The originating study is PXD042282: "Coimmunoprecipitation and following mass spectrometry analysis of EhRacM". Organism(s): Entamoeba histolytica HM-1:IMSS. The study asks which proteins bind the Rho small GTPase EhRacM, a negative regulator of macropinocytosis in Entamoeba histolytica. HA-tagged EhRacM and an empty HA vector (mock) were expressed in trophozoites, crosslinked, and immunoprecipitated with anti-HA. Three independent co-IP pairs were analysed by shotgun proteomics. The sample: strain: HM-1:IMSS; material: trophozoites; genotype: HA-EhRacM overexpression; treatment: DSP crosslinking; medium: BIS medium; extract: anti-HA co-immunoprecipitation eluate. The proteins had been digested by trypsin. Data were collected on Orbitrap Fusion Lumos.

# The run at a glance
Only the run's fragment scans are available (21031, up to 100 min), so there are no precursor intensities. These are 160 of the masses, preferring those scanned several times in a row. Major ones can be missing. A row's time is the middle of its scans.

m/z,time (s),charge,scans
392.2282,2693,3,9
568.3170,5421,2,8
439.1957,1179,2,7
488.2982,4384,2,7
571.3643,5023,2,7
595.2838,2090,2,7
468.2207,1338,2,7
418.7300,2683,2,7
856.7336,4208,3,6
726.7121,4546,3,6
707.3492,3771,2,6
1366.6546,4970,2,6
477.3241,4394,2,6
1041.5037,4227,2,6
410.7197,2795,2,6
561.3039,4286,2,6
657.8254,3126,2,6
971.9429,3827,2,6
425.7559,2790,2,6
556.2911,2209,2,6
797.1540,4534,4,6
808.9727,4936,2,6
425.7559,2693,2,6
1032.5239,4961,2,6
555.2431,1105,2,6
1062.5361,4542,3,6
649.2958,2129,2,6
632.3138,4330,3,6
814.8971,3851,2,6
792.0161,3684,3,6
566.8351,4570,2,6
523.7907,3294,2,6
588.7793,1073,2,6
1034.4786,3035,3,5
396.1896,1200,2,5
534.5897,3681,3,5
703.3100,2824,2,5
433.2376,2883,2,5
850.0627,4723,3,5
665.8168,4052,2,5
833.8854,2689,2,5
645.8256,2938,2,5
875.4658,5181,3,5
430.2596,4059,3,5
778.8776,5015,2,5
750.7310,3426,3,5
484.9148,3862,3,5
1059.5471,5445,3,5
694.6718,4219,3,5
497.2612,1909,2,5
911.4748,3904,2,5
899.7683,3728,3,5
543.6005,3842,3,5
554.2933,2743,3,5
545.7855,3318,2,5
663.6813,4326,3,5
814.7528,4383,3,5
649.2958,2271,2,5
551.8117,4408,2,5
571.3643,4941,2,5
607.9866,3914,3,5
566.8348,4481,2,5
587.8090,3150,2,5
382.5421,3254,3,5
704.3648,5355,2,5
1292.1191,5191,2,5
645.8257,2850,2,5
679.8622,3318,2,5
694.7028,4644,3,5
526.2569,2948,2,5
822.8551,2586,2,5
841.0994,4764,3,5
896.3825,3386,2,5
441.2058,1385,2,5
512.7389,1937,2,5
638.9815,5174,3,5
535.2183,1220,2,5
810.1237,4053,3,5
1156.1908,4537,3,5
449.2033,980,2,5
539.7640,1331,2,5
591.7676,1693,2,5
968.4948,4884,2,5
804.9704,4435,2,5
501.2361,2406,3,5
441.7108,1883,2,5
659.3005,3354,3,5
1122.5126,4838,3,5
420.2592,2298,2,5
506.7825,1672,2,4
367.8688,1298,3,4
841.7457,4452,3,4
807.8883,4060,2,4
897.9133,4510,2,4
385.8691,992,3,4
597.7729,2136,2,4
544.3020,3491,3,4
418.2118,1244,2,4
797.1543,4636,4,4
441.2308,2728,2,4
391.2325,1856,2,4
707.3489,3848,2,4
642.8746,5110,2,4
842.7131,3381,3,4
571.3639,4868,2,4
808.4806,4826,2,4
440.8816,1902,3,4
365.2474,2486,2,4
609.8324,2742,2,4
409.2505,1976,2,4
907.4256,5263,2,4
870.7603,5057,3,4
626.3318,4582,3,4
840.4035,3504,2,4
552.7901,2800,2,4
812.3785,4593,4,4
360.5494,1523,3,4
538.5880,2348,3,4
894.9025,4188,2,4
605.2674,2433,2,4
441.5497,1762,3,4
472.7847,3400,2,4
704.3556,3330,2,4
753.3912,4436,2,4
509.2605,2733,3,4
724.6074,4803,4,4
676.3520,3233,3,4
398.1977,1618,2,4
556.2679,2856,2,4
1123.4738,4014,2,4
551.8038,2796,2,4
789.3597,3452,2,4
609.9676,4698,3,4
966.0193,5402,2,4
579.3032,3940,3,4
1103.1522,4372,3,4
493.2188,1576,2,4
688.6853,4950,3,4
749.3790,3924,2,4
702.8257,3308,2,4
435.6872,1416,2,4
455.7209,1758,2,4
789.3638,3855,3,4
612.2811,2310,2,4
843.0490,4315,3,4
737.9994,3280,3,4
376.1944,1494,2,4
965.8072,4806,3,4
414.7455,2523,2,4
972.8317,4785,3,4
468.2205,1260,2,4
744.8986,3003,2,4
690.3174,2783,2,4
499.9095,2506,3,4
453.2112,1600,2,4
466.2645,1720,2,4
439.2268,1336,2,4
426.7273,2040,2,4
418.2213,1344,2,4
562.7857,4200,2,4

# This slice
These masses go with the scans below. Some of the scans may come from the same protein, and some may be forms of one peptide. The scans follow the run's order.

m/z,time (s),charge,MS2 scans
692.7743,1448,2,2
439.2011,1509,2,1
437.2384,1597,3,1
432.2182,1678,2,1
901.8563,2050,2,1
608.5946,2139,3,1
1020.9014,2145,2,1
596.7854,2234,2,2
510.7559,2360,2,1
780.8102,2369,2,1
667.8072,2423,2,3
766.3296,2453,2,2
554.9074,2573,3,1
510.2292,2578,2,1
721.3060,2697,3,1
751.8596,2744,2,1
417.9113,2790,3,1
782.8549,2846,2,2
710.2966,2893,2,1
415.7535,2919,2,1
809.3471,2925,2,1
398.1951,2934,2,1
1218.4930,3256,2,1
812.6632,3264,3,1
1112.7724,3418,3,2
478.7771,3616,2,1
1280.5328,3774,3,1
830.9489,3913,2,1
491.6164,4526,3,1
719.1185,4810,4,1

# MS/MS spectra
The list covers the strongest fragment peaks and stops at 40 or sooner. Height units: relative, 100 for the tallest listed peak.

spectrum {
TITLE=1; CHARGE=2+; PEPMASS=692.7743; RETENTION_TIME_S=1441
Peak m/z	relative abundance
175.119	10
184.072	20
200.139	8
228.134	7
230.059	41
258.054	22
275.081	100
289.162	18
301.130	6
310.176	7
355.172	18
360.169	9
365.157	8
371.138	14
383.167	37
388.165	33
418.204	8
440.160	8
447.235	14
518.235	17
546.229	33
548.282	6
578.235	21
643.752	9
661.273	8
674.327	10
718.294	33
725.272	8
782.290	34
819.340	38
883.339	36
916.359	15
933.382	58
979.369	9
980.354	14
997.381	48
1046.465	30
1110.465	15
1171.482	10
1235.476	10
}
Hits: {"C[+57.0215]NLNTGM[+15.9949]C[+57.0215]ENR": "very high"}
From: Galactose/N-acetyl-D-galactosamine lectin heavy subunit 1 (hgl1, P32022) (or a close relative)
Interpreted peaks: 175.119 is y1, 200.139 is internal NL-CO, 228.134 is internal NL, 258.054 is b2-NH3, 275.081 is b2, 289.162 is y2, 360.169 is a3, 371.138 is b3-NH3, 388.165 is b3, 418.204 is y3, 578.235 is y4, 661.273 is y5-CH4SO, 718.294 is y6-CH4SO, 725.272 is y5, 782.290 is y6, 819.340 is y7-CH4SO, 883.339 is y7, 933.382 is y8-CH4SO, 979.369 is y8-H2O, 980.354 is y8-NH3, 997.381 is y8, 1046.465 is y9-CH4SO, 1110.465 is y9

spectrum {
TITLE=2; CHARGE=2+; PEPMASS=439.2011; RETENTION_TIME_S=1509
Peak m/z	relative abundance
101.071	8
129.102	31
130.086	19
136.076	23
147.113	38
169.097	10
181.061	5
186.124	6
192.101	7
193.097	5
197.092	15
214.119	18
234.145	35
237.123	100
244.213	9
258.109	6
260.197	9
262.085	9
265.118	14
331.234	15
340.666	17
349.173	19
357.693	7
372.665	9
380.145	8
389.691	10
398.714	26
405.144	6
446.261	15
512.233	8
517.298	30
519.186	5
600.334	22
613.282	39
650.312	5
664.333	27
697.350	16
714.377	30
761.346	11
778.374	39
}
Hits: {"TYTYDSK": "very high"}
From: Galactose/N-acetyl-D-galactosamine lectin heavy subunit 1 (hgl1, P32022) (or a close relative)
Interpreted peaks: 129.102 is y1-H2O, 130.086 is y1-NH3, 136.076 is Imm-Y, 147.113 is y1, 234.145 is y2, 237.123 is a2, 265.118 is b2, 349.173 is y3, 380.145 is internal TYD, 512.233 is y4, 613.282 is y5
Probably co-isolated: VNM[+15.9949]ADALK, charge 2, m/z 439.23; its peaks: 214.119 is b2, 260.197 is y2, 331.234 is y3, 446.261 is y4, 517.298 is y5, 664.333 is y6, 778.374 is y7

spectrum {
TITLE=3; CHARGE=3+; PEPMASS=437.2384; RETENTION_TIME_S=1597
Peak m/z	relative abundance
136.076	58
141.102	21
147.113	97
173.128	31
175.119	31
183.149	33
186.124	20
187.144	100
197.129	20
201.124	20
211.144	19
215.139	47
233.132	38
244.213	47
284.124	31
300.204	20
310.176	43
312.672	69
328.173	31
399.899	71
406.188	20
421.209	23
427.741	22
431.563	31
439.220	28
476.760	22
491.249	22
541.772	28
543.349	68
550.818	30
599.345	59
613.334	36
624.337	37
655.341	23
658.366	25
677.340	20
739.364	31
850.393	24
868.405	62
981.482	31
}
Hits: {"KVTLEDGKEYK": "very high"}
From: Galactose/N-acetyl-D-galactosamine lectin heavy subunit 1 (hgl1, P32022)
Interpreted peaks: 136.076 is Imm-Y, 147.113 is y1, 173.128 is internal VT-CO, 186.124 is internal GK, 187.144 is internal TL-CO, 197.129 is internal TL-H2O, 201.124 is internal VT, 211.144 is b2-NH3, 215.139 is internal TL, 310.176 is y2, 312.672 is y5++, 421.209 is y3-H2O, 431.563 is precursor-NH3+++, 439.220 is y3, 491.249 is y8++, 541.772 is y9++, 624.337 is y5, 739.364 is y6, 850.393 is y7-H2O, 868.405 is y7, 981.482 is y8

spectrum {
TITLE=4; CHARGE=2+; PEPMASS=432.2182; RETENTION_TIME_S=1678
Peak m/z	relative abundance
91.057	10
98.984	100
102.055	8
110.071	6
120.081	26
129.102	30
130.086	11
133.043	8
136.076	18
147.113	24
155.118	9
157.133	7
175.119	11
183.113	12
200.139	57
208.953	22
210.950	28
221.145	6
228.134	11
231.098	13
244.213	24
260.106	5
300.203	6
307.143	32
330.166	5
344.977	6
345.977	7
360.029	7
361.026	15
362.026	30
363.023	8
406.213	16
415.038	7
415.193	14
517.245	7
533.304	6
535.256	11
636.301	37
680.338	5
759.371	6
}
Hits: {"NLTEVC[+57.0215]K": "very high"}
From: Galactose/N-acetyl-D-galactosamine lectin heavy subunit 1 (hgl1, P32022)
Interpreted peaks: 102.055 is Imm-E, 129.102 is y1-H2O, 130.086 is y1-NH3, 133.043 is Imm-C(cam), 147.113 is y1, 200.139 is a2, 228.134 is b2, 307.143 is y2, 330.166 is internal TEV, 406.213 is y3, 517.245 is y4-H2O, 535.256 is y4, 636.301 is y5

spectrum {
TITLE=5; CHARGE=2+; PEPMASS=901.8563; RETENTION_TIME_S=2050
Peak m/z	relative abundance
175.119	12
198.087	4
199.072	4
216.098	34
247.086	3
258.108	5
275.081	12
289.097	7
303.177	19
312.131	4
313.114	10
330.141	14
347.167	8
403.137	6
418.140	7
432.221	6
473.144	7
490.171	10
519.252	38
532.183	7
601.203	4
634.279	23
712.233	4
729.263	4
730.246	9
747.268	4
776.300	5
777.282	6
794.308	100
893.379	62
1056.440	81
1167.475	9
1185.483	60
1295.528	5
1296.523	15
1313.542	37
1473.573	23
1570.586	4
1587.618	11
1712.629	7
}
Hits: {"TNNC[+57.0215]QEYVC[+57.0215]DSEQR": "very high"}
From: Galactose/N-acetyl-D-galactosamine lectin heavy subunit 1 (hgl1, P32022)
Interpreted peaks: 175.119 is y1, 198.087 is b2-H2O, 199.072 is b2-NH3, 216.098 is b2, 247.086 is internal NC[+57.0215]-CO, 258.108 is internal QE, 275.081 is internal NC[+57.0215], 289.097 is internal C[+57.0215]Q, 303.177 is y2, 312.131 is b3-H2O, 313.114 is b3-NH3, 330.141 is b3, 403.137 is internal NC[+57.0215]Q, 418.140 is internal C[+57.0215]QE, 432.221 is y3, 473.144 is b4-NH3, 490.171 is b4, 519.252 is y4, 532.183 is internal NC[+57.0215]QE, 601.203 is b5-NH3, 634.279 is y5, 729.263 is b6-H2O, 730.246 is b6-NH3, 747.268 is b6, 776.300 is y6-H2O, 777.282 is y6-NH3, 794.308 is y6, 893.379 is y7, 1056.440 is y8, 1167.475 is y9-H2O, 1185.483 is y9, 1295.528 is y10-H2O, 1296.523 is y10-NH3, 1313.542 is y10, 1473.573 is y11, 1570.586 is y12-NH3, 1587.618 is y12

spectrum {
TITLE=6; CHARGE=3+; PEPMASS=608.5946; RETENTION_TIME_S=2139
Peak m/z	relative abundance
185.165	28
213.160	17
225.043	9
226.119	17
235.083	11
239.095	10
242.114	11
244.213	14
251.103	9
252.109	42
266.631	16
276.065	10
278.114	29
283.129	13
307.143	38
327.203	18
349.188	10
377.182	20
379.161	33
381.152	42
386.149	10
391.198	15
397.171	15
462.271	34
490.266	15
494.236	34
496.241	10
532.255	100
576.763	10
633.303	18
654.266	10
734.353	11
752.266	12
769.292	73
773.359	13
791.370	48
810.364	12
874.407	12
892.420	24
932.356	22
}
Hits: {"NHEIC[+57.0215]DYTGTTPQC[+57.0215]K": "very high"}
From: Galactose/N-acetyl-D-galactosamine lectin heavy subunit 1 (hgl1, P32022)
Interpreted peaks: 226.119 is internal PQ, 235.083 is b2-NH3, 252.109 is b2, 266.631 is y4++, 276.065 is internal C[+57.0215]D, 307.143 is y2, 381.152 is b3, 386.149 is internal PQC[+57.0215], 494.236 is b4, 532.255 is y4, 633.303 is y5, 654.266 is b5, 734.353 is y6, 752.266 is b6-NH3, 769.292 is b6, 773.359 is y7-H2O, 791.370 is y7, 874.407 is y8-H2O, 892.420 is y8, 932.356 is b7

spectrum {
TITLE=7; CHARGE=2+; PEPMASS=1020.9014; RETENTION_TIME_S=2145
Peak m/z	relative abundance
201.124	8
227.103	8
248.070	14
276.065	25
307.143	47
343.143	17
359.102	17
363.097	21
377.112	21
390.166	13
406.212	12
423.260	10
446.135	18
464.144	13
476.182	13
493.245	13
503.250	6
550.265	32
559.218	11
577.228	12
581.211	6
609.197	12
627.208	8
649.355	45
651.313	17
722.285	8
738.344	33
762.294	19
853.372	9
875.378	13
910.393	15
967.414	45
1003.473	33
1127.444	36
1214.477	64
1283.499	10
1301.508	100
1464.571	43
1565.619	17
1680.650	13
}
Hits: {"LSC[+57.0215]DTYSSC[+57.0215]GGDSTGSVC[+57.0215]K": "very high"}
From: Galactose/N-acetyl-D-galactosamine lectin heavy subunit 1 (hgl1, P32022) (or a close relative)
Interpreted peaks: 201.124 is b2, 248.070 is internal SC[+57.0215], 276.065 is internal C[+57.0215]D, 307.143 is y2, 343.143 is b3-H2O, 359.102 is internal C[+57.0215]DT-H2O, 363.097 is internal SC[+57.0215]D, 377.112 is internal C[+57.0215]DT, 406.212 is y3, 464.144 is internal SC[+57.0215]DT, 476.182 is b4, 493.245 is y4, 550.265 is y5, 559.218 is b5-H2O, 577.228 is b5, 651.313 is y6, 722.285 is b6-H2O, 738.344 is y7, 853.372 is y8, 910.393 is y9, 967.414 is y10, 1127.444 is y11, 1214.477 is y12, 1283.499 is y13-H2O, 1301.508 is y13, 1464.571 is y14, 1565.619 is y15, 1680.650 is y16

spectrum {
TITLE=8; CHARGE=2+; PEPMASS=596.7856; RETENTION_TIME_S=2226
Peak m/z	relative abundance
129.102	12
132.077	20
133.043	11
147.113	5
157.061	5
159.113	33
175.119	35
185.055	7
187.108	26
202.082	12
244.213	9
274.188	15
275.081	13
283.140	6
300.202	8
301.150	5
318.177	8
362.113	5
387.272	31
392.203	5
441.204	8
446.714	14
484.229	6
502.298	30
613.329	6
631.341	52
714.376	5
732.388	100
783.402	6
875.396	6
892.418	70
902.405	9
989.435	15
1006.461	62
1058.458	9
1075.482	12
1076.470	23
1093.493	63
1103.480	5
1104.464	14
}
Hits: {"VSNC[+57.0215]TEDLVR": "very high"}
From: Galactose/N-acetyl-D-galactosamine lectin heavy subunit 1 (hgl1, P32022)
Interpreted peaks: 133.043 is Imm-C(cam), 159.113 is a2, 175.119 is y1, 187.108 is b2, 202.082 is internal SN, 274.188 is y2, 275.081 is internal NC[+57.0215], 283.140 is b3-H2O, 301.150 is b3, 362.113 is internal SNC[+57.0215], 387.272 is y3, 446.714 is y7++, 502.298 is y4, 613.329 is y5-H2O, 631.341 is y5, 714.376 is y6-H2O, 732.388 is y6, 875.396 is y7-NH3, 892.418 is y7, 989.435 is y8-NH3, 1006.461 is y8, 1075.482 is y9-H2O, 1076.470 is y9-NH3, 1093.493 is y9

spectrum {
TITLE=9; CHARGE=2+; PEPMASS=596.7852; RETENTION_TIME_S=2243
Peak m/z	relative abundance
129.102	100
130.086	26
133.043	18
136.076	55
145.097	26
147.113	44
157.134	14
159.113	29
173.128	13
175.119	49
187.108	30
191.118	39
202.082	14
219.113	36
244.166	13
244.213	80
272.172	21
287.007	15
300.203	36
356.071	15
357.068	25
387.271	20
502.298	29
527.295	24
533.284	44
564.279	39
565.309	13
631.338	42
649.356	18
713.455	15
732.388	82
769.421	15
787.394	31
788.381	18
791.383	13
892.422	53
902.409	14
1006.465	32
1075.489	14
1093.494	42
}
The same precursor as scan 8 and at about the same time. The peaks in common include that scan's y1, y3, y4, y5, y6, y7, y8 and y9.
Hits: {"VSNC[+57.0215]TEDLVR": "very high"}
From: Galactose/N-acetyl-D-galactosamine lectin heavy subunit 1 (hgl1, P32022)
Interpreted peaks: 133.043 is Imm-C(cam), 159.113 is a2, 175.119 is y1, 187.108 is b2, 387.271 is y3, 502.298 is y4, 631.338 is y5, 732.388 is y6, 892.422 is y7, 1006.465 is y8, 1075.489 is y9-H2O, 1093.494 is y9

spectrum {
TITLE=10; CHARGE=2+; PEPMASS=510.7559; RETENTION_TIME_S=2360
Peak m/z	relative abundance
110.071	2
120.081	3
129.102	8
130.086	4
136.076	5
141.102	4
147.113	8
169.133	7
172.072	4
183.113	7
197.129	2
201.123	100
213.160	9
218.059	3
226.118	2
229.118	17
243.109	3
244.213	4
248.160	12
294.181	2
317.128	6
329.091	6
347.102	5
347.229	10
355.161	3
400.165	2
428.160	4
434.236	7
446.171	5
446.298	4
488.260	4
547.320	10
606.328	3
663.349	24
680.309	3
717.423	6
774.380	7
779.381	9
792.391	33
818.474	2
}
Hits: {"DLEGC[+57.0215]VVTK": "very high"}
From: Galactose/N-acetyl-D-galactosamine lectin heavy subunit 1 (hgl1, P32022) (or a close relative)
Interpreted peaks: 129.102 is y1-H2O, 130.086 is y1-NH3, 147.113 is y1, 201.123 is a2, 218.059 is internal GC[+57.0215], 229.118 is b2, 248.160 is y2, 317.128 is internal GC[+57.0215]V, 329.091 is internal EGC[+57.0215]-H2O, 347.102 is internal EGC[+57.0215], 347.229 is y3, 446.171 is internal EGC[+57.0215]V, 446.298 is y4, 606.328 is y5, 663.349 is y6, 774.380 is y7-H2O, 792.391 is y7

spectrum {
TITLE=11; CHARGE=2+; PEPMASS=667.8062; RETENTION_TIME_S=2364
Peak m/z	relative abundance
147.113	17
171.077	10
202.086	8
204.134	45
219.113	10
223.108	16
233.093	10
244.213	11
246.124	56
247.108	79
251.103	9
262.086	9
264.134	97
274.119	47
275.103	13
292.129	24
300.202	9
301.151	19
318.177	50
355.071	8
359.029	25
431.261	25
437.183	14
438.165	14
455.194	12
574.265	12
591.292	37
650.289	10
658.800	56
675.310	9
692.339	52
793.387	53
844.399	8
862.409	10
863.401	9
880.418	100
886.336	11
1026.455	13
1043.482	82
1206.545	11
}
Hits: {"QYYSTTC[+57.0215]LNGK": "very high"}
From: Galactose/N-acetyl-D-galactosamine lectin heavy subunit 1 (hgl1, P32022)
Interpreted peaks: 147.113 is y1, 204.134 is y2, 223.108 is internal YS-CO, 233.093 is internal YS-H2O, 251.103 is internal YS, 262.086 is internal TC[+57.0215], 264.134 is a2, 274.119 is b2-H2O, 275.103 is b2-NH3, 292.129 is b2, 301.151 is y3-NH3, 318.177 is y3, 431.261 is y4, 437.183 is b3-H2O, 438.165 is b3-NH3, 455.194 is b3, 574.265 is y5-NH3, 591.292 is y5, 658.800 is precursor-H2O++, 675.310 is y6-NH3, 692.339 is y6, 793.387 is y7, 862.409 is y8-H2O, 863.401 is y8-NH3, 880.418 is y8, 886.336 is b7-H2O, 1026.455 is y9-NH3, 1043.482 is y9, 1206.545 is y10

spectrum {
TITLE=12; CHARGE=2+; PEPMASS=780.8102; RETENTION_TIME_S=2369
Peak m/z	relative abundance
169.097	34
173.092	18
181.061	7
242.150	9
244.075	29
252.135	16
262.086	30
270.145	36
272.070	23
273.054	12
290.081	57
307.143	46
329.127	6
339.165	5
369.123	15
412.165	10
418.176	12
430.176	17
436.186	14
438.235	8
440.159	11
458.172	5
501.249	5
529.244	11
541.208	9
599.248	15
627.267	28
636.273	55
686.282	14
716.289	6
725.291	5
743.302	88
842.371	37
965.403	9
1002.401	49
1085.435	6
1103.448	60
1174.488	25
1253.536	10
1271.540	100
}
Hits: {"EC[+57.0215]PATC[+57.0215]VGSYEC[+57.0215]K": "very high"}
From: Galactose/N-acetyl-D-galactosamine lectin heavy subunit 1 (hgl1, P32022)
Interpreted peaks: 169.097 is internal PA, 173.092 is internal AT, 252.135 is internal PAT-H2O, 262.086 is a2, 270.145 is internal PAT, 272.070 is b2-H2O, 290.081 is b2, 307.143 is y2, 329.127 is internal C[+57.0215]PA, 369.123 is b3-H2O, 418.176 is y3-H2O, 430.176 is a4, 436.186 is y3, 440.159 is b4-H2O, 458.172 is b4, 529.244 is internal PATC[+57.0215]V, 541.208 is b5-H2O, 599.248 is y4, 627.267 is y11-H2O++, 636.273 is y11++, 686.282 is y5, 716.289 is y12++, 725.291 is y6-H2O, 743.302 is y6, 842.371 is y7, 1002.401 is y8, 1085.435 is y9-H2O, 1103.448 is y9, 1174.488 is y10, 1253.536 is y11-H2O, 1271.540 is y11

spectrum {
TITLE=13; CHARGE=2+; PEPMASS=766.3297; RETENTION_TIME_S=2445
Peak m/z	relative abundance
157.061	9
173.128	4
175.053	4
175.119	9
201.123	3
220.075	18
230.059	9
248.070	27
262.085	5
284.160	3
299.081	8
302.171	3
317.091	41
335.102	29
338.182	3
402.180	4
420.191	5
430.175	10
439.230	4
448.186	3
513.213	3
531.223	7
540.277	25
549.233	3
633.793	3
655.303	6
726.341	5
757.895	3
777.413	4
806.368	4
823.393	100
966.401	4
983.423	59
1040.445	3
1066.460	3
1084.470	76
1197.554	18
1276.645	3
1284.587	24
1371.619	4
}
Hits: {"C[+57.0215]SSLTC[+57.0215]PADTTYR": "very high"}
From: Galactose/N-acetyl-D-galactosamine lectin heavy subunit 1 (hgl1, P32022) (or a close relative)
Interpreted peaks: 173.128 is internal SL-CO, 175.119 is y1, 201.123 is internal SL, 220.075 is a2, 230.059 is b2-H2O, 248.070 is b2, 262.085 is internal TC[+57.0215], 284.160 is internal SLT-H2O, 302.171 is internal SLT, 317.091 is b3-H2O, 335.102 is b3, 338.182 is y2, 420.191 is a4, 430.175 is b4-H2O, 439.230 is y3, 448.186 is b4, 531.223 is b5-H2O, 540.277 is y4, 549.233 is b5, 633.793 is y11-H2O++, 655.303 is y5, 726.341 is y6, 806.368 is y7-NH3, 823.393 is y7, 966.401 is y8-NH3, 983.423 is y8, 1066.460 is y9-H2O, 1084.470 is y9, 1197.554 is y10, 1284.587 is y11, 1371.619 is y12

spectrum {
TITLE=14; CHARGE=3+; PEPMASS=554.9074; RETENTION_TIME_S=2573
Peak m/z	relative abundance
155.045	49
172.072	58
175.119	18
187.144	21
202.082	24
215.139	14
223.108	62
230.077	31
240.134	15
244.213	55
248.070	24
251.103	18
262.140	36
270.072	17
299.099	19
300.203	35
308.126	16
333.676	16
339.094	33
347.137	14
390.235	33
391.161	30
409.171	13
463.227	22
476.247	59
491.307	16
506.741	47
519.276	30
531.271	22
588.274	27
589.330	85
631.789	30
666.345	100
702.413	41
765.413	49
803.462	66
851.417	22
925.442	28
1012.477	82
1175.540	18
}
Hits: {"GNDNSYSC[+57.0215]VFEKDK": "very high"}
From: Galactose/N-acetyl-D-galactosamine lectin heavy subunit 1 (hgl1, P32022)
Interpreted peaks: 155.045 is b2-NH3, 172.072 is b2, 202.082 is internal NS, 223.108 is internal SY-CO, 230.077 is internal ND, 248.070 is internal SC[+57.0215], 251.103 is internal SY, 262.140 is y2, 270.072 is b3-NH3, 333.676 is y5++, 347.137 is internal SC[+57.0215]V, 390.235 is y3, 463.227 is y7++, 506.741 is y8++, 519.276 is y4, 588.274 is y9++, 631.789 is y10++, 666.345 is y5, 765.413 is y6, 925.442 is y7, 1012.477 is y8, 1175.540 is y9

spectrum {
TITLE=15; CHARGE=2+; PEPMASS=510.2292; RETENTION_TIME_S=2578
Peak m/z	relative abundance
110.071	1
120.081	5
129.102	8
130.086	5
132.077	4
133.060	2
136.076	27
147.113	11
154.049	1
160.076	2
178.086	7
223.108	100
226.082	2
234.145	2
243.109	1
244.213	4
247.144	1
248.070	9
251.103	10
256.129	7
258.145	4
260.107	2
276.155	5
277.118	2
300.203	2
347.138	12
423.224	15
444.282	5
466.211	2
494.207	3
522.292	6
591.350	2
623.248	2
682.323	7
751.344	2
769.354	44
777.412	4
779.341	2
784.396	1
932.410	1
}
Hits: {"SYSC[+57.0215]VFEK": "very high"}
From: Galactose/N-acetyl-D-galactosamine lectin heavy subunit 1 (hgl1, P32022) (or a close relative)
Interpreted peaks: 120.081 is Imm-F, 129.102 is y1-H2O, 130.086 is y1-NH3, 136.076 is Imm-Y, 147.113 is y1, 223.108 is a2, 247.144 is internal VF, 248.070 is internal SC[+57.0215], 251.103 is b2, 258.145 is y2-H2O, 260.107 is internal C[+57.0215]V, 276.155 is y2, 277.118 is internal FE, 347.138 is internal SC[+57.0215]V, 423.224 is y3, 494.207 is internal SC[+57.0215]VF, 522.292 is y4, 682.323 is y5, 751.344 is y6-H2O, 769.354 is y6, 932.410 is y7

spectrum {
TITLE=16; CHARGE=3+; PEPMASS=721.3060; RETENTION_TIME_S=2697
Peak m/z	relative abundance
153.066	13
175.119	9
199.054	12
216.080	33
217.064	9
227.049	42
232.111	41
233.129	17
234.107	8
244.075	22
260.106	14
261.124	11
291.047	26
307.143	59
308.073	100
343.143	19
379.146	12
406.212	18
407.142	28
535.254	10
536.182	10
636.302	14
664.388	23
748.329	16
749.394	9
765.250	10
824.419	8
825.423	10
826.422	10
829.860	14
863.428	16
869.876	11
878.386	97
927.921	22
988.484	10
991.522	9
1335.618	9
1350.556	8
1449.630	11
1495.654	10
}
Compared with scan 4, the neutral mass is about 1298.47 Da heavier. Shared peaks include scan 4's y2, y3, y4 and y5.
Hits: {"C[+57.0215]M[+15.9949]VPYC[+57.0215]DNDKNLTEVC[+57.0215]K": "very high"}
From: Galactose/N-acetyl-D-galactosamine lectin heavy subunit 1 (hgl1, P32022)
Interpreted peaks: 232.111 is internal VC[+57.0215]-CO, 233.129 is internal PY-CO, 244.075 is b2-CH4SO, 260.106 is internal VC[+57.0215], 261.124 is internal PY, 307.143 is y2, 308.073 is b2, 343.143 is b3-CH4SO, 379.146 is a3, 406.212 is y3, 407.142 is b3, 535.254 is y4, 536.182 is internal PYC[+57.0215]D, 636.302 is y5, 748.329 is y12++, 765.250 is internal PYC[+57.0215]DND, 829.860 is y13++, 863.428 is y7, 869.876 is y14-NH3++, 878.386 is y14++, 927.921 is y15++, 991.522 is y8, 1335.618 is y11, 1495.654 is y12

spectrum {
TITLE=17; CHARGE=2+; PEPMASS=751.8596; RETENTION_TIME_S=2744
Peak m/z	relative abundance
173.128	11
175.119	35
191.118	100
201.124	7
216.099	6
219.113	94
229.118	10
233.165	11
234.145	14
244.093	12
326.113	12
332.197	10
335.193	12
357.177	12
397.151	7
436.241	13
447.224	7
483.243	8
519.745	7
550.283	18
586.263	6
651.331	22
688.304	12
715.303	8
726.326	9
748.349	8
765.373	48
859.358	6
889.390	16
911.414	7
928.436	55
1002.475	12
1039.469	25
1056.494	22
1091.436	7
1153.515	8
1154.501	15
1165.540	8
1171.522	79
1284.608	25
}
Hits: {"AFIDQYNTNTTSK": "very high"}
From: Galactose/N-acetyl-D-galactosamine lectin heavy subunit 1 (hgl1, P32022)
Interpreted peaks: 191.118 is a2, 201.124 is internal ID-CO, 216.099 is internal NT, 219.113 is b2, 229.118 is internal ID, 234.145 is y2, 244.093 is internal DQ, 332.197 is b3, 335.193 is y3, 357.177 is internal IDQ, 436.241 is y4, 447.224 is b4, 519.745 is y9-H2O++, 550.283 is y5, 586.263 is y10++, 651.331 is y6, 748.349 is y7-NH3, 765.373 is y7, 911.414 is y8-NH3, 928.436 is y8, 1039.469 is y9-NH3, 1056.494 is y9, 1153.515 is y10-H2O, 1154.501 is y10-NH3, 1171.522 is y10, 1284.608 is y11

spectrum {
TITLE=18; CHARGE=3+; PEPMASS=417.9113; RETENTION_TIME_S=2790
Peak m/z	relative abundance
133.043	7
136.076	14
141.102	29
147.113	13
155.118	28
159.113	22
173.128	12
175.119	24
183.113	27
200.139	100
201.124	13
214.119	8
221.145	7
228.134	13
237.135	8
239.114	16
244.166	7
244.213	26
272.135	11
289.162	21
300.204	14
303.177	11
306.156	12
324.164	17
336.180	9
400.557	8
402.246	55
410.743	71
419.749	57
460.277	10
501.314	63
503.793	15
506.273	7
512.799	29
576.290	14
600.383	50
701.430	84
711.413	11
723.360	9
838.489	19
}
Hits: {"NISVHTVVLNR": "very high"}
From: Galactose/N-acetyl-D-galactosamine lectin heavy subunit 1 (hgl1, P32022) (or a close relative)
Interpreted peaks: 173.128 is internal IS-CO, 175.119 is y1, 183.113 is internal IS-H2O, 200.139 is a2, 201.124 is internal IS, 228.134 is b2, 237.135 is internal VH, 239.114 is internal HT, 272.135 is y2-NH3, 289.162 is y2, 306.156 is internal SVH-H2O, 324.164 is internal SVH, 402.246 is y3, 410.743 is y7-H2O++, 419.749 is y7++, 460.277 is y8-H2O++, 501.314 is y4, 503.793 is y9-H2O++, 512.799 is y9++, 600.383 is y5, 701.430 is y6, 838.489 is y7

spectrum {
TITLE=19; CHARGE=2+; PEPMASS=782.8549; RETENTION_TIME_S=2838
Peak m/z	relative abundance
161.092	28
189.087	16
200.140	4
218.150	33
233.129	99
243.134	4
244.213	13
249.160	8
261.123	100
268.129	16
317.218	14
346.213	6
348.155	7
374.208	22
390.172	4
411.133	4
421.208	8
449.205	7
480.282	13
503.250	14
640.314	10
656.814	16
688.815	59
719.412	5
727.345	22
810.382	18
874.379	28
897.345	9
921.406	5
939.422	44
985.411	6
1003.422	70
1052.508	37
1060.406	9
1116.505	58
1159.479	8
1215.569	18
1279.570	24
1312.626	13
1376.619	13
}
Hits: {"TSPYIEM[+15.9949]SC[+57.0215]YVAK": "very high"}
From: Galactose/N-acetyl-D-galactosamine lectin heavy subunit 1 (hgl1, P32022) (or a close relative)
Interpreted peaks: 161.092 is a2, 189.087 is b2, 200.140 is y2-H2O, 218.150 is y2, 233.129 is internal PY-CO, 243.134 is internal IE, 261.123 is internal PY, 268.129 is b3-H2O, 317.218 is y3, 348.155 is internal SPY, 374.208 is internal PYI, 390.172 is internal IEM[+15.9949], 411.133 is internal SC[+57.0215]Y, 421.208 is a4, 449.205 is b4, 480.282 is y4, 503.250 is internal PYIE, 640.314 is y5, 656.814 is y11-CH4SO++, 688.815 is y11++, 727.345 is y6, 810.382 is y7-CH4SO, 874.379 is y7, 939.422 is y8-CH4SO, 985.411 is y8-H2O, 1003.422 is y8, 1052.508 is y9-CH4SO, 1116.505 is y9, 1215.569 is y10-CH4SO, 1279.570 is y10, 1312.626 is y11-CH4SO, 1376.619 is y11

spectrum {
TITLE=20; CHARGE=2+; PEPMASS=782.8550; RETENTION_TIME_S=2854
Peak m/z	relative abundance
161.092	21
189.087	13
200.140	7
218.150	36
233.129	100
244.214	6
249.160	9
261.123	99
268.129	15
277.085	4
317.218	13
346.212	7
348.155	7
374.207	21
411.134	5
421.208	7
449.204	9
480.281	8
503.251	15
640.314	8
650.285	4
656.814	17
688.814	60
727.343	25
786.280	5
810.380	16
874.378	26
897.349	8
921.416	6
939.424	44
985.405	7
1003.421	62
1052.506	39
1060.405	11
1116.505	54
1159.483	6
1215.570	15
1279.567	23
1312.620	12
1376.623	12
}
Same precursor as scan 19 and at about the same time. Recurring here: that scan's y5, y6, y7, y8, y9, y10, y11 and y11++.
Hits: {"TSPYIEM[+15.9949]SC[+57.0215]YVAK": "very high"}
From: Galactose/N-acetyl-D-galactosamine lectin heavy subunit 1 (hgl1, P32022) (or a close relative)
Interpreted peaks: 161.092 is a2, 189.087 is b2, 200.140 is y2-H2O, 218.150 is y2, 233.129 is internal PY-CO, 261.123 is internal PY, 268.129 is b3-H2O, 277.085 is internal EM[+15.9949], 317.218 is y3, 348.155 is internal SPY, 374.207 is internal PYI, 411.134 is internal SC[+57.0215]Y, 421.208 is a4, 449.204 is b4, 480.281 is y4, 503.251 is internal PYIE, 640.314 is y5, 650.285 is internal PYIEM[+15.9949], 656.814 is y11-CH4SO++, 688.814 is y11++, 727.343 is y6, 810.380 is y7-CH4SO, 874.378 is y7, 939.424 is y8-CH4SO, 985.405 is y8-H2O, 1003.421 is y8, 1052.506 is y9-CH4SO, 1116.505 is y9, 1215.570 is y10-CH4SO, 1279.567 is y10, 1312.620 is y11-CH4SO, 1376.623 is y11

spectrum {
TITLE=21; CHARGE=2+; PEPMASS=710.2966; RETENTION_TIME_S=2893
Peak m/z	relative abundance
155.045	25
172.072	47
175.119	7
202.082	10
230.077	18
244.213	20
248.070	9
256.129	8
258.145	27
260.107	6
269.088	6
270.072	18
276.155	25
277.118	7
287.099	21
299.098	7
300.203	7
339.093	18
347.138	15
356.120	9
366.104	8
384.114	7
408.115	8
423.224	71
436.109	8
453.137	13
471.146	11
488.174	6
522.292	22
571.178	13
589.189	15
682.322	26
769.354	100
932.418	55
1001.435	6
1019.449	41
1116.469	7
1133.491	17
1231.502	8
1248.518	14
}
Relative to scan 14, this peptide measures about 243.12 Da lighter. The peaks in common include that scan's b2. Shifted by that mass: that scan's y4 to 276.155 (y2 here), y5 to 423.224 (y3 here), y6 to 522.292 (y4 here), y7 to 682.322 (y5 here), y8 to 769.354 (y6 here).
Hits: {"GNDNSYSC[+57.0215]VFEK": "very high"}
From: Galactose/N-acetyl-D-galactosamine lectin heavy subunit 1 (hgl1, P32022)
Interpreted peaks: 155.045 is b2-NH3, 172.072 is b2, 202.082 is internal NS, 230.077 is internal ND, 248.070 is internal SC[+57.0215], 258.145 is y2-H2O, 260.107 is internal C[+57.0215]V, 269.088 is b3-H2O, 270.072 is b3-NH3, 276.155 is y2, 277.118 is internal FE, 287.099 is b3, 347.138 is internal SC[+57.0215]V, 384.114 is b4-NH3, 423.224 is y3, 471.146 is b5-NH3, 488.174 is b5, 522.292 is y4, 682.322 is y5, 769.354 is y6, 932.418 is y7, 1001.435 is y8-H2O, 1019.449 is y8, 1116.469 is y9-NH3, 1133.491 is y9, 1231.502 is y10-NH3, 1248.518 is y10

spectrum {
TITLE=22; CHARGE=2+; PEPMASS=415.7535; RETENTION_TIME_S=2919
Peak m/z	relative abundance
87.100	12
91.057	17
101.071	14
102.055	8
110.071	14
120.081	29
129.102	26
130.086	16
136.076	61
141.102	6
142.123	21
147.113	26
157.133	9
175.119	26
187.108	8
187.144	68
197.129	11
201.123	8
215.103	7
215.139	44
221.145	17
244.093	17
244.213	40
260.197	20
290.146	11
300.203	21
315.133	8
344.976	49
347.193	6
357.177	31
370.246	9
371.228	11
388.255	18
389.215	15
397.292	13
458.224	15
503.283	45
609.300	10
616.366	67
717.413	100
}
Hits: {"ITIDQLK": "low", "ITLDQLK": "low"}
From: Galactose/N-acetyl-D-galactosamine lectin heavy subunit 1 (hgl1, P32022)
Interpreted peaks under the best match: 101.071 is Imm-Q, 129.102 is y1-H2O, 130.086 is y1-NH3, 147.113 is y1, 187.144 is a2, 197.129 is b2-H2O, 215.139 is b2, 244.093 is internal DQ, 260.197 is y2, 357.177 is internal IDQ, 370.246 is y3-H2O, 371.228 is y3-NH3, 388.255 is y3, 458.224 is internal TIDQ, 503.283 is y4, 616.366 is y5, 717.413 is y6

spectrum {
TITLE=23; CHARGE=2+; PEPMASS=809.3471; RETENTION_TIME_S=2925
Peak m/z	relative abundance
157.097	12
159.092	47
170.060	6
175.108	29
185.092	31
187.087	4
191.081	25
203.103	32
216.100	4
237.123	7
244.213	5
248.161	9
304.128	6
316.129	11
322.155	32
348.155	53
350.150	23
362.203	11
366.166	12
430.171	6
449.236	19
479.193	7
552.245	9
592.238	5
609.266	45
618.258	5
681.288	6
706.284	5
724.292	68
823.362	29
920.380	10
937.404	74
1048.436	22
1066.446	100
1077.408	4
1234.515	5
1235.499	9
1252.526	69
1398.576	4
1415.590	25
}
Hits: {"TTYWENVDC[+57.0215]SNTK": "very high"}
From: Galactose/N-acetyl-D-galactosamine lectin heavy subunit 1 (hgl1, P32022) (or a close relative)
Interpreted peaks: 159.092 is Imm-W, 175.108 is a2, 185.092 is b2-H2O, 203.103 is b2, 216.100 is internal NT, 248.161 is y2, 316.129 is internal WE, 322.155 is internal YW-CO, 348.155 is b3-H2O, 350.150 is internal YW, 362.203 is y3, 366.166 is b3, 430.171 is internal WEN, 449.236 is y4, 479.193 is internal YWE, 552.245 is b4, 592.238 is y5-NH3, 609.266 is y5, 618.258 is y10-NH3++, 681.288 is b5, 706.284 is y6-H2O, 724.292 is y6, 823.362 is y7, 920.380 is y8-NH3, 937.404 is y8, 1048.436 is y9-H2O, 1066.446 is y9, 1234.515 is y10-H2O, 1235.499 is y10-NH3, 1252.526 is y10, 1415.590 is y11

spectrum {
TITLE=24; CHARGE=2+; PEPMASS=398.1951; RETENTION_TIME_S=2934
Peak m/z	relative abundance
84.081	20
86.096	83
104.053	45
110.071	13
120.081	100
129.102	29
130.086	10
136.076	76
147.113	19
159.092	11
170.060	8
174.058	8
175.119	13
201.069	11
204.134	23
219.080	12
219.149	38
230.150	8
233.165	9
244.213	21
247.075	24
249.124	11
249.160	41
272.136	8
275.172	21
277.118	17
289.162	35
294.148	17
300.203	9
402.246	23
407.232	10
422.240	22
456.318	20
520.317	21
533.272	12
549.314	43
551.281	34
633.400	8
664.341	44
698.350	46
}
Hits: {"MDFIGGR": "very high"}
From: Galactose/N-acetyl-D-galactosamine lectin heavy subunit 1 (hgl1, P32022) (or a close relative)
Interpreted peaks: 86.096 is Imm-L/I, 104.053 is Imm-M, 120.081 is Imm-F, 175.119 is y1, 219.080 is a2, 247.075 is b2, 272.136 is y3-NH3, 289.162 is y3, 402.246 is y4, 549.314 is y5, 664.341 is y6

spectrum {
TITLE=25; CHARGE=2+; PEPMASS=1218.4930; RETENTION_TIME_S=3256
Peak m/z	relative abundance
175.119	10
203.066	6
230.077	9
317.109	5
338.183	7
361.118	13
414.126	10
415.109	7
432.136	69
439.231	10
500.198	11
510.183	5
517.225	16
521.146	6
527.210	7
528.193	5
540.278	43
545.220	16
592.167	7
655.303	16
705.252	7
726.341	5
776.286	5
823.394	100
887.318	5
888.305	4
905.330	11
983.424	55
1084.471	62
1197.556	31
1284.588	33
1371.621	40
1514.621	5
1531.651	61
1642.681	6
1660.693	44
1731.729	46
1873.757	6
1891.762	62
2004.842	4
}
Compared with scan 13, this peptide measures about 904.33 Da heavier. Recurring here: that scan's y5, y6, y7, y8, y9, y10, y11 and y12.
Hits: {"SDNDIC[+57.0215]AEC[+57.0215]SSLTC[+57.0215]PADTTYR": "very high"}
From: Galactose/N-acetyl-D-galactosamine lectin heavy subunit 1 (hgl1, P32022) (or a close relative)
Interpreted peaks: 175.119 is y1, 203.066 is b2, 230.077 is internal DN, 317.109 is b3, 338.183 is y2, 361.118 is internal C[+57.0215]AE, 414.126 is b4-H2O, 415.109 is b4-NH3, 432.136 is b4, 439.231 is y3, 517.225 is a5, 521.146 is internal C[+57.0215]AEC[+57.0215], 527.210 is b5-H2O, 528.193 is b5-NH3, 540.278 is y4, 545.220 is b5, 655.303 is y5, 705.252 is b6, 726.341 is y6, 776.286 is b7, 823.394 is y7, 887.318 is b8-H2O, 888.305 is b8-NH3, 905.330 is b8, 983.424 is y8, 1084.471 is y9, 1197.556 is y10, 1284.588 is y11, 1371.621 is y12, 1514.621 is y13-NH3, 1531.651 is y13, 1642.681 is y14-H2O, 1660.693 is y14, 1731.729 is y15, 1873.757 is y16-H2O, 1891.762 is y16, 2004.842 is y17

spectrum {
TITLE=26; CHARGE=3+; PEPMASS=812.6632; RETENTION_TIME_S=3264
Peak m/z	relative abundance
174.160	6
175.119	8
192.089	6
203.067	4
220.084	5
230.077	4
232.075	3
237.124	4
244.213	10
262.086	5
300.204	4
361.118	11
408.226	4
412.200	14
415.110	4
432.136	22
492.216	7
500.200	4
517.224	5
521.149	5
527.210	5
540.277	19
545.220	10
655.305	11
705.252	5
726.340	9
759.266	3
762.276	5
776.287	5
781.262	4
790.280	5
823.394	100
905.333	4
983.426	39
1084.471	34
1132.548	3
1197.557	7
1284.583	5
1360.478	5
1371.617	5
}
Same neutral mass as scan 25, in a different charge state and at about the same time. Shared peaks include scan 25's y5, y6, y7, y8, y9, y10, y11 and y12.
Hits: {"SDNDIC[+57.0215]AEC[+57.0215]SSLTC[+57.0215]PADTTYR": "very high"}
From: Galactose/N-acetyl-D-galactosamine lectin heavy subunit 1 (hgl1, P32022) (or a close relative)
Interpreted peaks: 175.119 is y1, 203.067 is b2, 230.077 is internal DN, 232.075 is internal C[+57.0215]A, 262.086 is internal TC[+57.0215], 361.118 is internal C[+57.0215]AE, 412.200 is y7++, 415.110 is b4-NH3, 432.136 is b4, 492.216 is y8++, 517.224 is a5, 521.149 is internal C[+57.0215]AEC[+57.0215], 527.210 is b5-H2O, 540.277 is y4, 545.220 is b5, 655.305 is y5, 705.252 is b6, 726.340 is y6, 759.266 is b7-NH3, 776.287 is b7, 823.394 is y7, 905.333 is b8, 983.426 is y8, 1084.471 is y9, 1197.557 is y10, 1284.583 is y11, 1371.617 is y12

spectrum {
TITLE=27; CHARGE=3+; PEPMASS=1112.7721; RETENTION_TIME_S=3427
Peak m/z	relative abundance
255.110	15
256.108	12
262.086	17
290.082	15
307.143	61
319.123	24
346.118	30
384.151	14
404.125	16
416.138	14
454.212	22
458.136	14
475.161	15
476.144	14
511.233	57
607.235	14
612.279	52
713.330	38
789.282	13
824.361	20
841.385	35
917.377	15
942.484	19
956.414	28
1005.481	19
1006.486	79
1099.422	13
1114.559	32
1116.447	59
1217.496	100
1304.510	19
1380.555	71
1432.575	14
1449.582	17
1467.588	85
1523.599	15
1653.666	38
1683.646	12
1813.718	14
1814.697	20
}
Hits: {"ANC[+57.0215]EADQKPSSDGYC[+57.0215]WSYTC[+57.0215]DQTTGFC[+57.0215]K": "very high"}
From: Galactose/N-acetyl-D-galactosamine lectin heavy subunit 1 (hgl1, P32022)
Interpreted peaks: 262.086 is internal TC[+57.0215], 290.082 is internal C[+57.0215]E, 307.143 is y2, 346.118 is b3, 404.125 is internal NC[+57.0215]E, 454.212 is y3, 458.136 is b4-NH3, 475.161 is b4, 476.144 is internal C[+57.0215]EAD, 511.233 is y4, 607.235 is internal PSSDGY, 612.279 is y5, 713.330 is y6, 789.282 is b7, 824.361 is y7-NH3, 841.385 is y7, 917.377 is b8, 956.414 is y8, 1099.422 is y9-NH3, 1116.447 is y9, 1217.496 is y10, 1380.555 is y11, 1449.582 is y12-H2O, 1467.588 is y12, 1523.599 is b14, 1653.666 is y13, 1683.646 is b15

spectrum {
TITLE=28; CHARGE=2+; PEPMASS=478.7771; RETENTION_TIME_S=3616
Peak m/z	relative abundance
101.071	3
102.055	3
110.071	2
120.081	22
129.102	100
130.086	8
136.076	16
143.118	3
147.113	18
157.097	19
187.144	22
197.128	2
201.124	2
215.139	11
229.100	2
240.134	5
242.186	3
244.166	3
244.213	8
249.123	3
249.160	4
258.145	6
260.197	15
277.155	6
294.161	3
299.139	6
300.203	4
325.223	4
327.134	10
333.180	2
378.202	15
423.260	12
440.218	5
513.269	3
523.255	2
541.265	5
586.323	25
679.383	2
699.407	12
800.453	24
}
Hits: {"GVTLYYLK": "low", "GVTIYYLK": "low"}
From: Galactose/N-acetyl-D-galactosamine lectin heavy subunit 1 (hgl1, P32022) (or a close relative)
Interpreted peaks under the best match: 129.102 is a2, 130.086 is y1-NH3, 136.076 is Imm-Y, 147.113 is y1, 157.097 is b2, 187.144 is internal TL-CO, 197.128 is internal TL-H2O, 201.124 is internal VT, 215.139 is internal TL, 240.134 is b3-H2O, 242.186 is y2-H2O, 249.160 is internal LY-CO, 258.145 is b3, 260.197 is y2, 277.155 is internal LY, 299.139 is internal YY-CO, 327.134 is internal YY, 378.202 is internal TLY, 423.260 is y3, 440.218 is internal LYY, 541.265 is internal TLYY, 586.323 is y4, 699.407 is y5, 800.453 is y6

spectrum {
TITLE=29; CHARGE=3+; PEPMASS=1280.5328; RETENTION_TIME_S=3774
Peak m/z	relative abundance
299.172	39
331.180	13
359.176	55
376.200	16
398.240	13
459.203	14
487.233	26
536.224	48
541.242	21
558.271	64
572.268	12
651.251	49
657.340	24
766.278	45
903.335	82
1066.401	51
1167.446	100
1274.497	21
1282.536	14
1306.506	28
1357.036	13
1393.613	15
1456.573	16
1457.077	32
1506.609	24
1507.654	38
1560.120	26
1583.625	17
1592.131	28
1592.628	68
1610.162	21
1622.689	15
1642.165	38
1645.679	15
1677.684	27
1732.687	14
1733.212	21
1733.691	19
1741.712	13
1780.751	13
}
Hits: {"C[+57.0215]VVQAVGDVSNVGC[+57.0215]GYC[+57.0215]SM[+15.9949]GTDNIITYHDDC[+57.0215]NSR": "very high"}
From: Galactose/N-acetyl-D-galactosamine lectin heavy subunit 1 (hgl1, P32022)
Interpreted peaks: 299.172 is internal VQA, 331.180 is a3, 359.176 is b3, 398.240 is internal VVQA, 487.233 is b4, 536.224 is y4, 541.242 is b5-NH3, 558.271 is b5, 651.251 is y5, 657.340 is b6, 766.278 is y6, 903.335 is y7, 1066.401 is y8, 1167.446 is y9, 1274.497 is y22-CH4SO++, 1306.506 is y22++, 1393.613 is y11, 1456.573 is y25++, 1457.077 is y25++ isotope, 1507.654 is y12, 1560.120 is y28-CH4SO++, 1583.625 is y28-NH3++, 1592.131 is y28++, 1592.628 is y28++ isotope, 1622.689 is y13, 1732.687 is b31++, 1780.751 is y15

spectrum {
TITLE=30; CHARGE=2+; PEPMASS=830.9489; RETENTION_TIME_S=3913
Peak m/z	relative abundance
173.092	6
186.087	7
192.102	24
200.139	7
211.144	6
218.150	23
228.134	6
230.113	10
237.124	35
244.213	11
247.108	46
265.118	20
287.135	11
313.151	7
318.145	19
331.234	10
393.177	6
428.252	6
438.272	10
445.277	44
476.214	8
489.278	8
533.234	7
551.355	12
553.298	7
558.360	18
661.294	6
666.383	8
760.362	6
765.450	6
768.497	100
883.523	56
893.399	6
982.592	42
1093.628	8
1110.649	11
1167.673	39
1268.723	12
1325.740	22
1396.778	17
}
Hits: {"YTAGTGQVDPLINIAK": "very high"}
From: Galactose/N-acetyl-D-galactosamine lectin heavy subunit 1 (hgl1, P32022)
Interpreted peaks: 173.092 is internal TA, 186.087 is internal GQ, 200.139 is y2-H2O, 211.144 is internal PL, 218.150 is y2, 228.134 is internal QV, 230.113 is internal TAG, 237.124 is a2, 247.108 is b2-H2O, 265.118 is b2, 287.135 is internal TGQ, 318.145 is b3-H2O, 331.234 is y3, 393.177 is b4, 428.252 is y4-NH3, 438.272 is internal PLIN, 445.277 is y4, 476.214 is b5-H2O, 533.234 is b6-H2O, 551.355 is internal PLINI, 558.360 is y5, 661.294 is b7-H2O, 760.362 is b8-H2O, 768.497 is y7, 883.523 is y8, 893.399 is b9, 982.592 is y9, 1093.628 is y10-NH3, 1110.649 is y10, 1167.673 is y11, 1268.723 is y12, 1325.740 is y13, 1396.778 is y14

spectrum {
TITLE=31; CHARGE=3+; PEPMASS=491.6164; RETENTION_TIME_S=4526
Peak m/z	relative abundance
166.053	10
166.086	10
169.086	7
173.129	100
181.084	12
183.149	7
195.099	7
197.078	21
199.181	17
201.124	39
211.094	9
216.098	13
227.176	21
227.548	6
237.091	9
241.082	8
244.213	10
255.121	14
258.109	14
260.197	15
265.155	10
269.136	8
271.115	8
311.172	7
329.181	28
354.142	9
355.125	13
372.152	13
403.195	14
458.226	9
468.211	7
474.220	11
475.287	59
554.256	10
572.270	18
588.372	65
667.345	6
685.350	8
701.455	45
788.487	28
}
Hits: {"SLQENLSLLSQLK": "very high"}
From: Galactose/N-acetyl-D-galactosamine lectin heavy subunit 1 (hgl1, P32022)
Interpreted peaks: 173.129 is a2, 199.181 is internal LL-CO, 201.124 is b2, 216.098 is internal SQ, 227.176 is internal LL, 258.109 is internal QE, 260.197 is y2, 311.172 is b3-H2O, 329.181 is b3, 354.142 is internal QEN-H2O, 372.152 is internal QEN, 458.226 is b4, 475.287 is y4, 554.256 is b5-H2O, 572.270 is b5, 588.372 is y5, 667.345 is b6-H2O, 685.350 is b6, 701.455 is y6, 788.487 is y7

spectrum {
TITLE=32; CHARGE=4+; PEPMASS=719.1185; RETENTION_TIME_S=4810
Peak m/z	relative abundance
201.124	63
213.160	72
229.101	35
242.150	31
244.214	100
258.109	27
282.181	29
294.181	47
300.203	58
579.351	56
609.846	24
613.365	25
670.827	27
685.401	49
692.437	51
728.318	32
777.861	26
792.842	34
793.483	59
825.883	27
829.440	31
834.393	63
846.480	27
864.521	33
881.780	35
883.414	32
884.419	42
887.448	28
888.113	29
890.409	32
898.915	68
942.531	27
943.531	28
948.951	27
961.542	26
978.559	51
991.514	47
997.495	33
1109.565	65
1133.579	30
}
Hits: {"LVSLGPHYHEFTGNDEVNATITALFK": "high"}
From: Galactose/N-acetyl-D-galactosamine lectin heavy subunit 1 (hgl1, P32022)
Interpreted peaks: 213.160 is b2, 282.181 is b3-H2O, 294.181 is y2, 579.351 is y5, 692.437 is y6, 793.483 is y7, 825.883 is b15-NH3++, 834.393 is b15++, 864.521 is y8, 890.409 is b16-NH3++, 898.915 is b16++, 961.542 is y9-NH3, 978.559 is y9, 1133.579 is b10

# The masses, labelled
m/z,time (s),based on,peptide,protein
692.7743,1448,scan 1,C[+57.0215]NLNTGM[+15.9949]C[+57.0215]ENR,hgl1 (or a close relative)
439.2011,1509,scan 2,TYTYDSK,hgl1 (or a close relative)
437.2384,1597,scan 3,KVTLEDGKEYK,hgl1
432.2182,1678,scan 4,NLTEVC[+57.0215]K,hgl1
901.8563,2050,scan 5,TNNC[+57.0215]QEYVC[+57.0215]DSEQR,hgl1
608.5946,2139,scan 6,NHEIC[+57.0215]DYTGTTPQC[+57.0215]K,hgl1
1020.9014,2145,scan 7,LSC[+57.0215]DTYSSC[+57.0215]GGDSTGSVC[+57.0215]K,hgl1 (or a close relative)
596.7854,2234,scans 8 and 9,VSNC[+57.0215]TEDLVR,hgl1
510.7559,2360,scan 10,DLEGC[+57.0215]VVTK,hgl1 (or a close relative)
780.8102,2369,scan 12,EC[+57.0215]PATC[+57.0215]VGSYEC[+57.0215]K,hgl1
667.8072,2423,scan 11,QYYSTTC[+57.0215]LNGK,hgl1
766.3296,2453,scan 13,C[+57.0215]SSLTC[+57.0215]PADTTYR,hgl1 (or a close relative)
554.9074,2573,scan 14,GNDNSYSC[+57.0215]VFEKDK,hgl1
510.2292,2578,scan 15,SYSC[+57.0215]VFEK,hgl1 (or a close relative)
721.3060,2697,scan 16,C[+57.0215]M[+15.9949]VPYC[+57.0215]DNDKNLTEVC[+57.0215]K,hgl1
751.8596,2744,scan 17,AFIDQYNTNTTSK,hgl1
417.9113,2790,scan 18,NISVHTVVLNR,hgl1 (or a close relative)
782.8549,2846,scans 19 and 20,TSPYIEM[+15.9949]SC[+57.0215]YVAK,hgl1 (or a close relative)
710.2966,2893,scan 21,GNDNSYSC[+57.0215]VFEK,hgl1
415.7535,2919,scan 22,ITIDQLK (I or L uncertain),hgl1
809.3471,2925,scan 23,TTYWENVDC[+57.0215]SNTK,hgl1 (or a close relative)
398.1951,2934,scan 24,MDFIGGR,hgl1 (or a close relative)
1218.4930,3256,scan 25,SDNDIC[+57.0215]AEC[+57.0215]SSLTC[+57.0215]PADTTYR,hgl1 (or a close relative)
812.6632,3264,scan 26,SDNDIC[+57.0215]AEC[+57.0215]SSLTC[+57.0215]PADTTYR,hgl1 (or a close relative)
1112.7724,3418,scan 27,ANC[+57.0215]EADQKPSSDGYC[+57.0215]WSYTC[+57.0215]DQTTGFC[+57.0215]K,hgl1
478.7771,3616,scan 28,GVTLYYLK (I or L uncertain),hgl1 (or a close relative)
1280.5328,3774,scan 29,C[+57.0215]VVQAVGDVSNVGC[+57.0215]GYC[+57.0215]SM[+15.9949]GTDNIITYHDDC[+57.0215]NSR,hgl1
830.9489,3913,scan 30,YTAGTGQVDPLINIAK,hgl1
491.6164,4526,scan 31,SLQENLSLLSQLK,hgl1
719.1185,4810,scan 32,LVSLGPHYHEFTGNDEVNATITALFK,hgl1

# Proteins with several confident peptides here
- Scans 1, 2, 3, 4, 5, 6, 7, 8, 9, 10, 11, 12, 13, 14, 15, 16, 17, 18, 19, 20, 21, 22, 23, 24, 25, 26, 27, 28, 29, 30, 31 and 32: 29 peptides of Galactose/N-acetyl-D-galactosamine lectin heavy subunit 1 (hgl1, P32022). These scans cover residues 171-177, 190-202, 230-242, 246-253, 262-268, 275-290, 337-347, 360-385, 445-466, 477-493, 496-523, 536-549, 560-602, 626-650, 664-676, 691-735, 749-762, 767-794 and 828-838 of its 1293 residues. 12 of the peptides could also come from a close relative.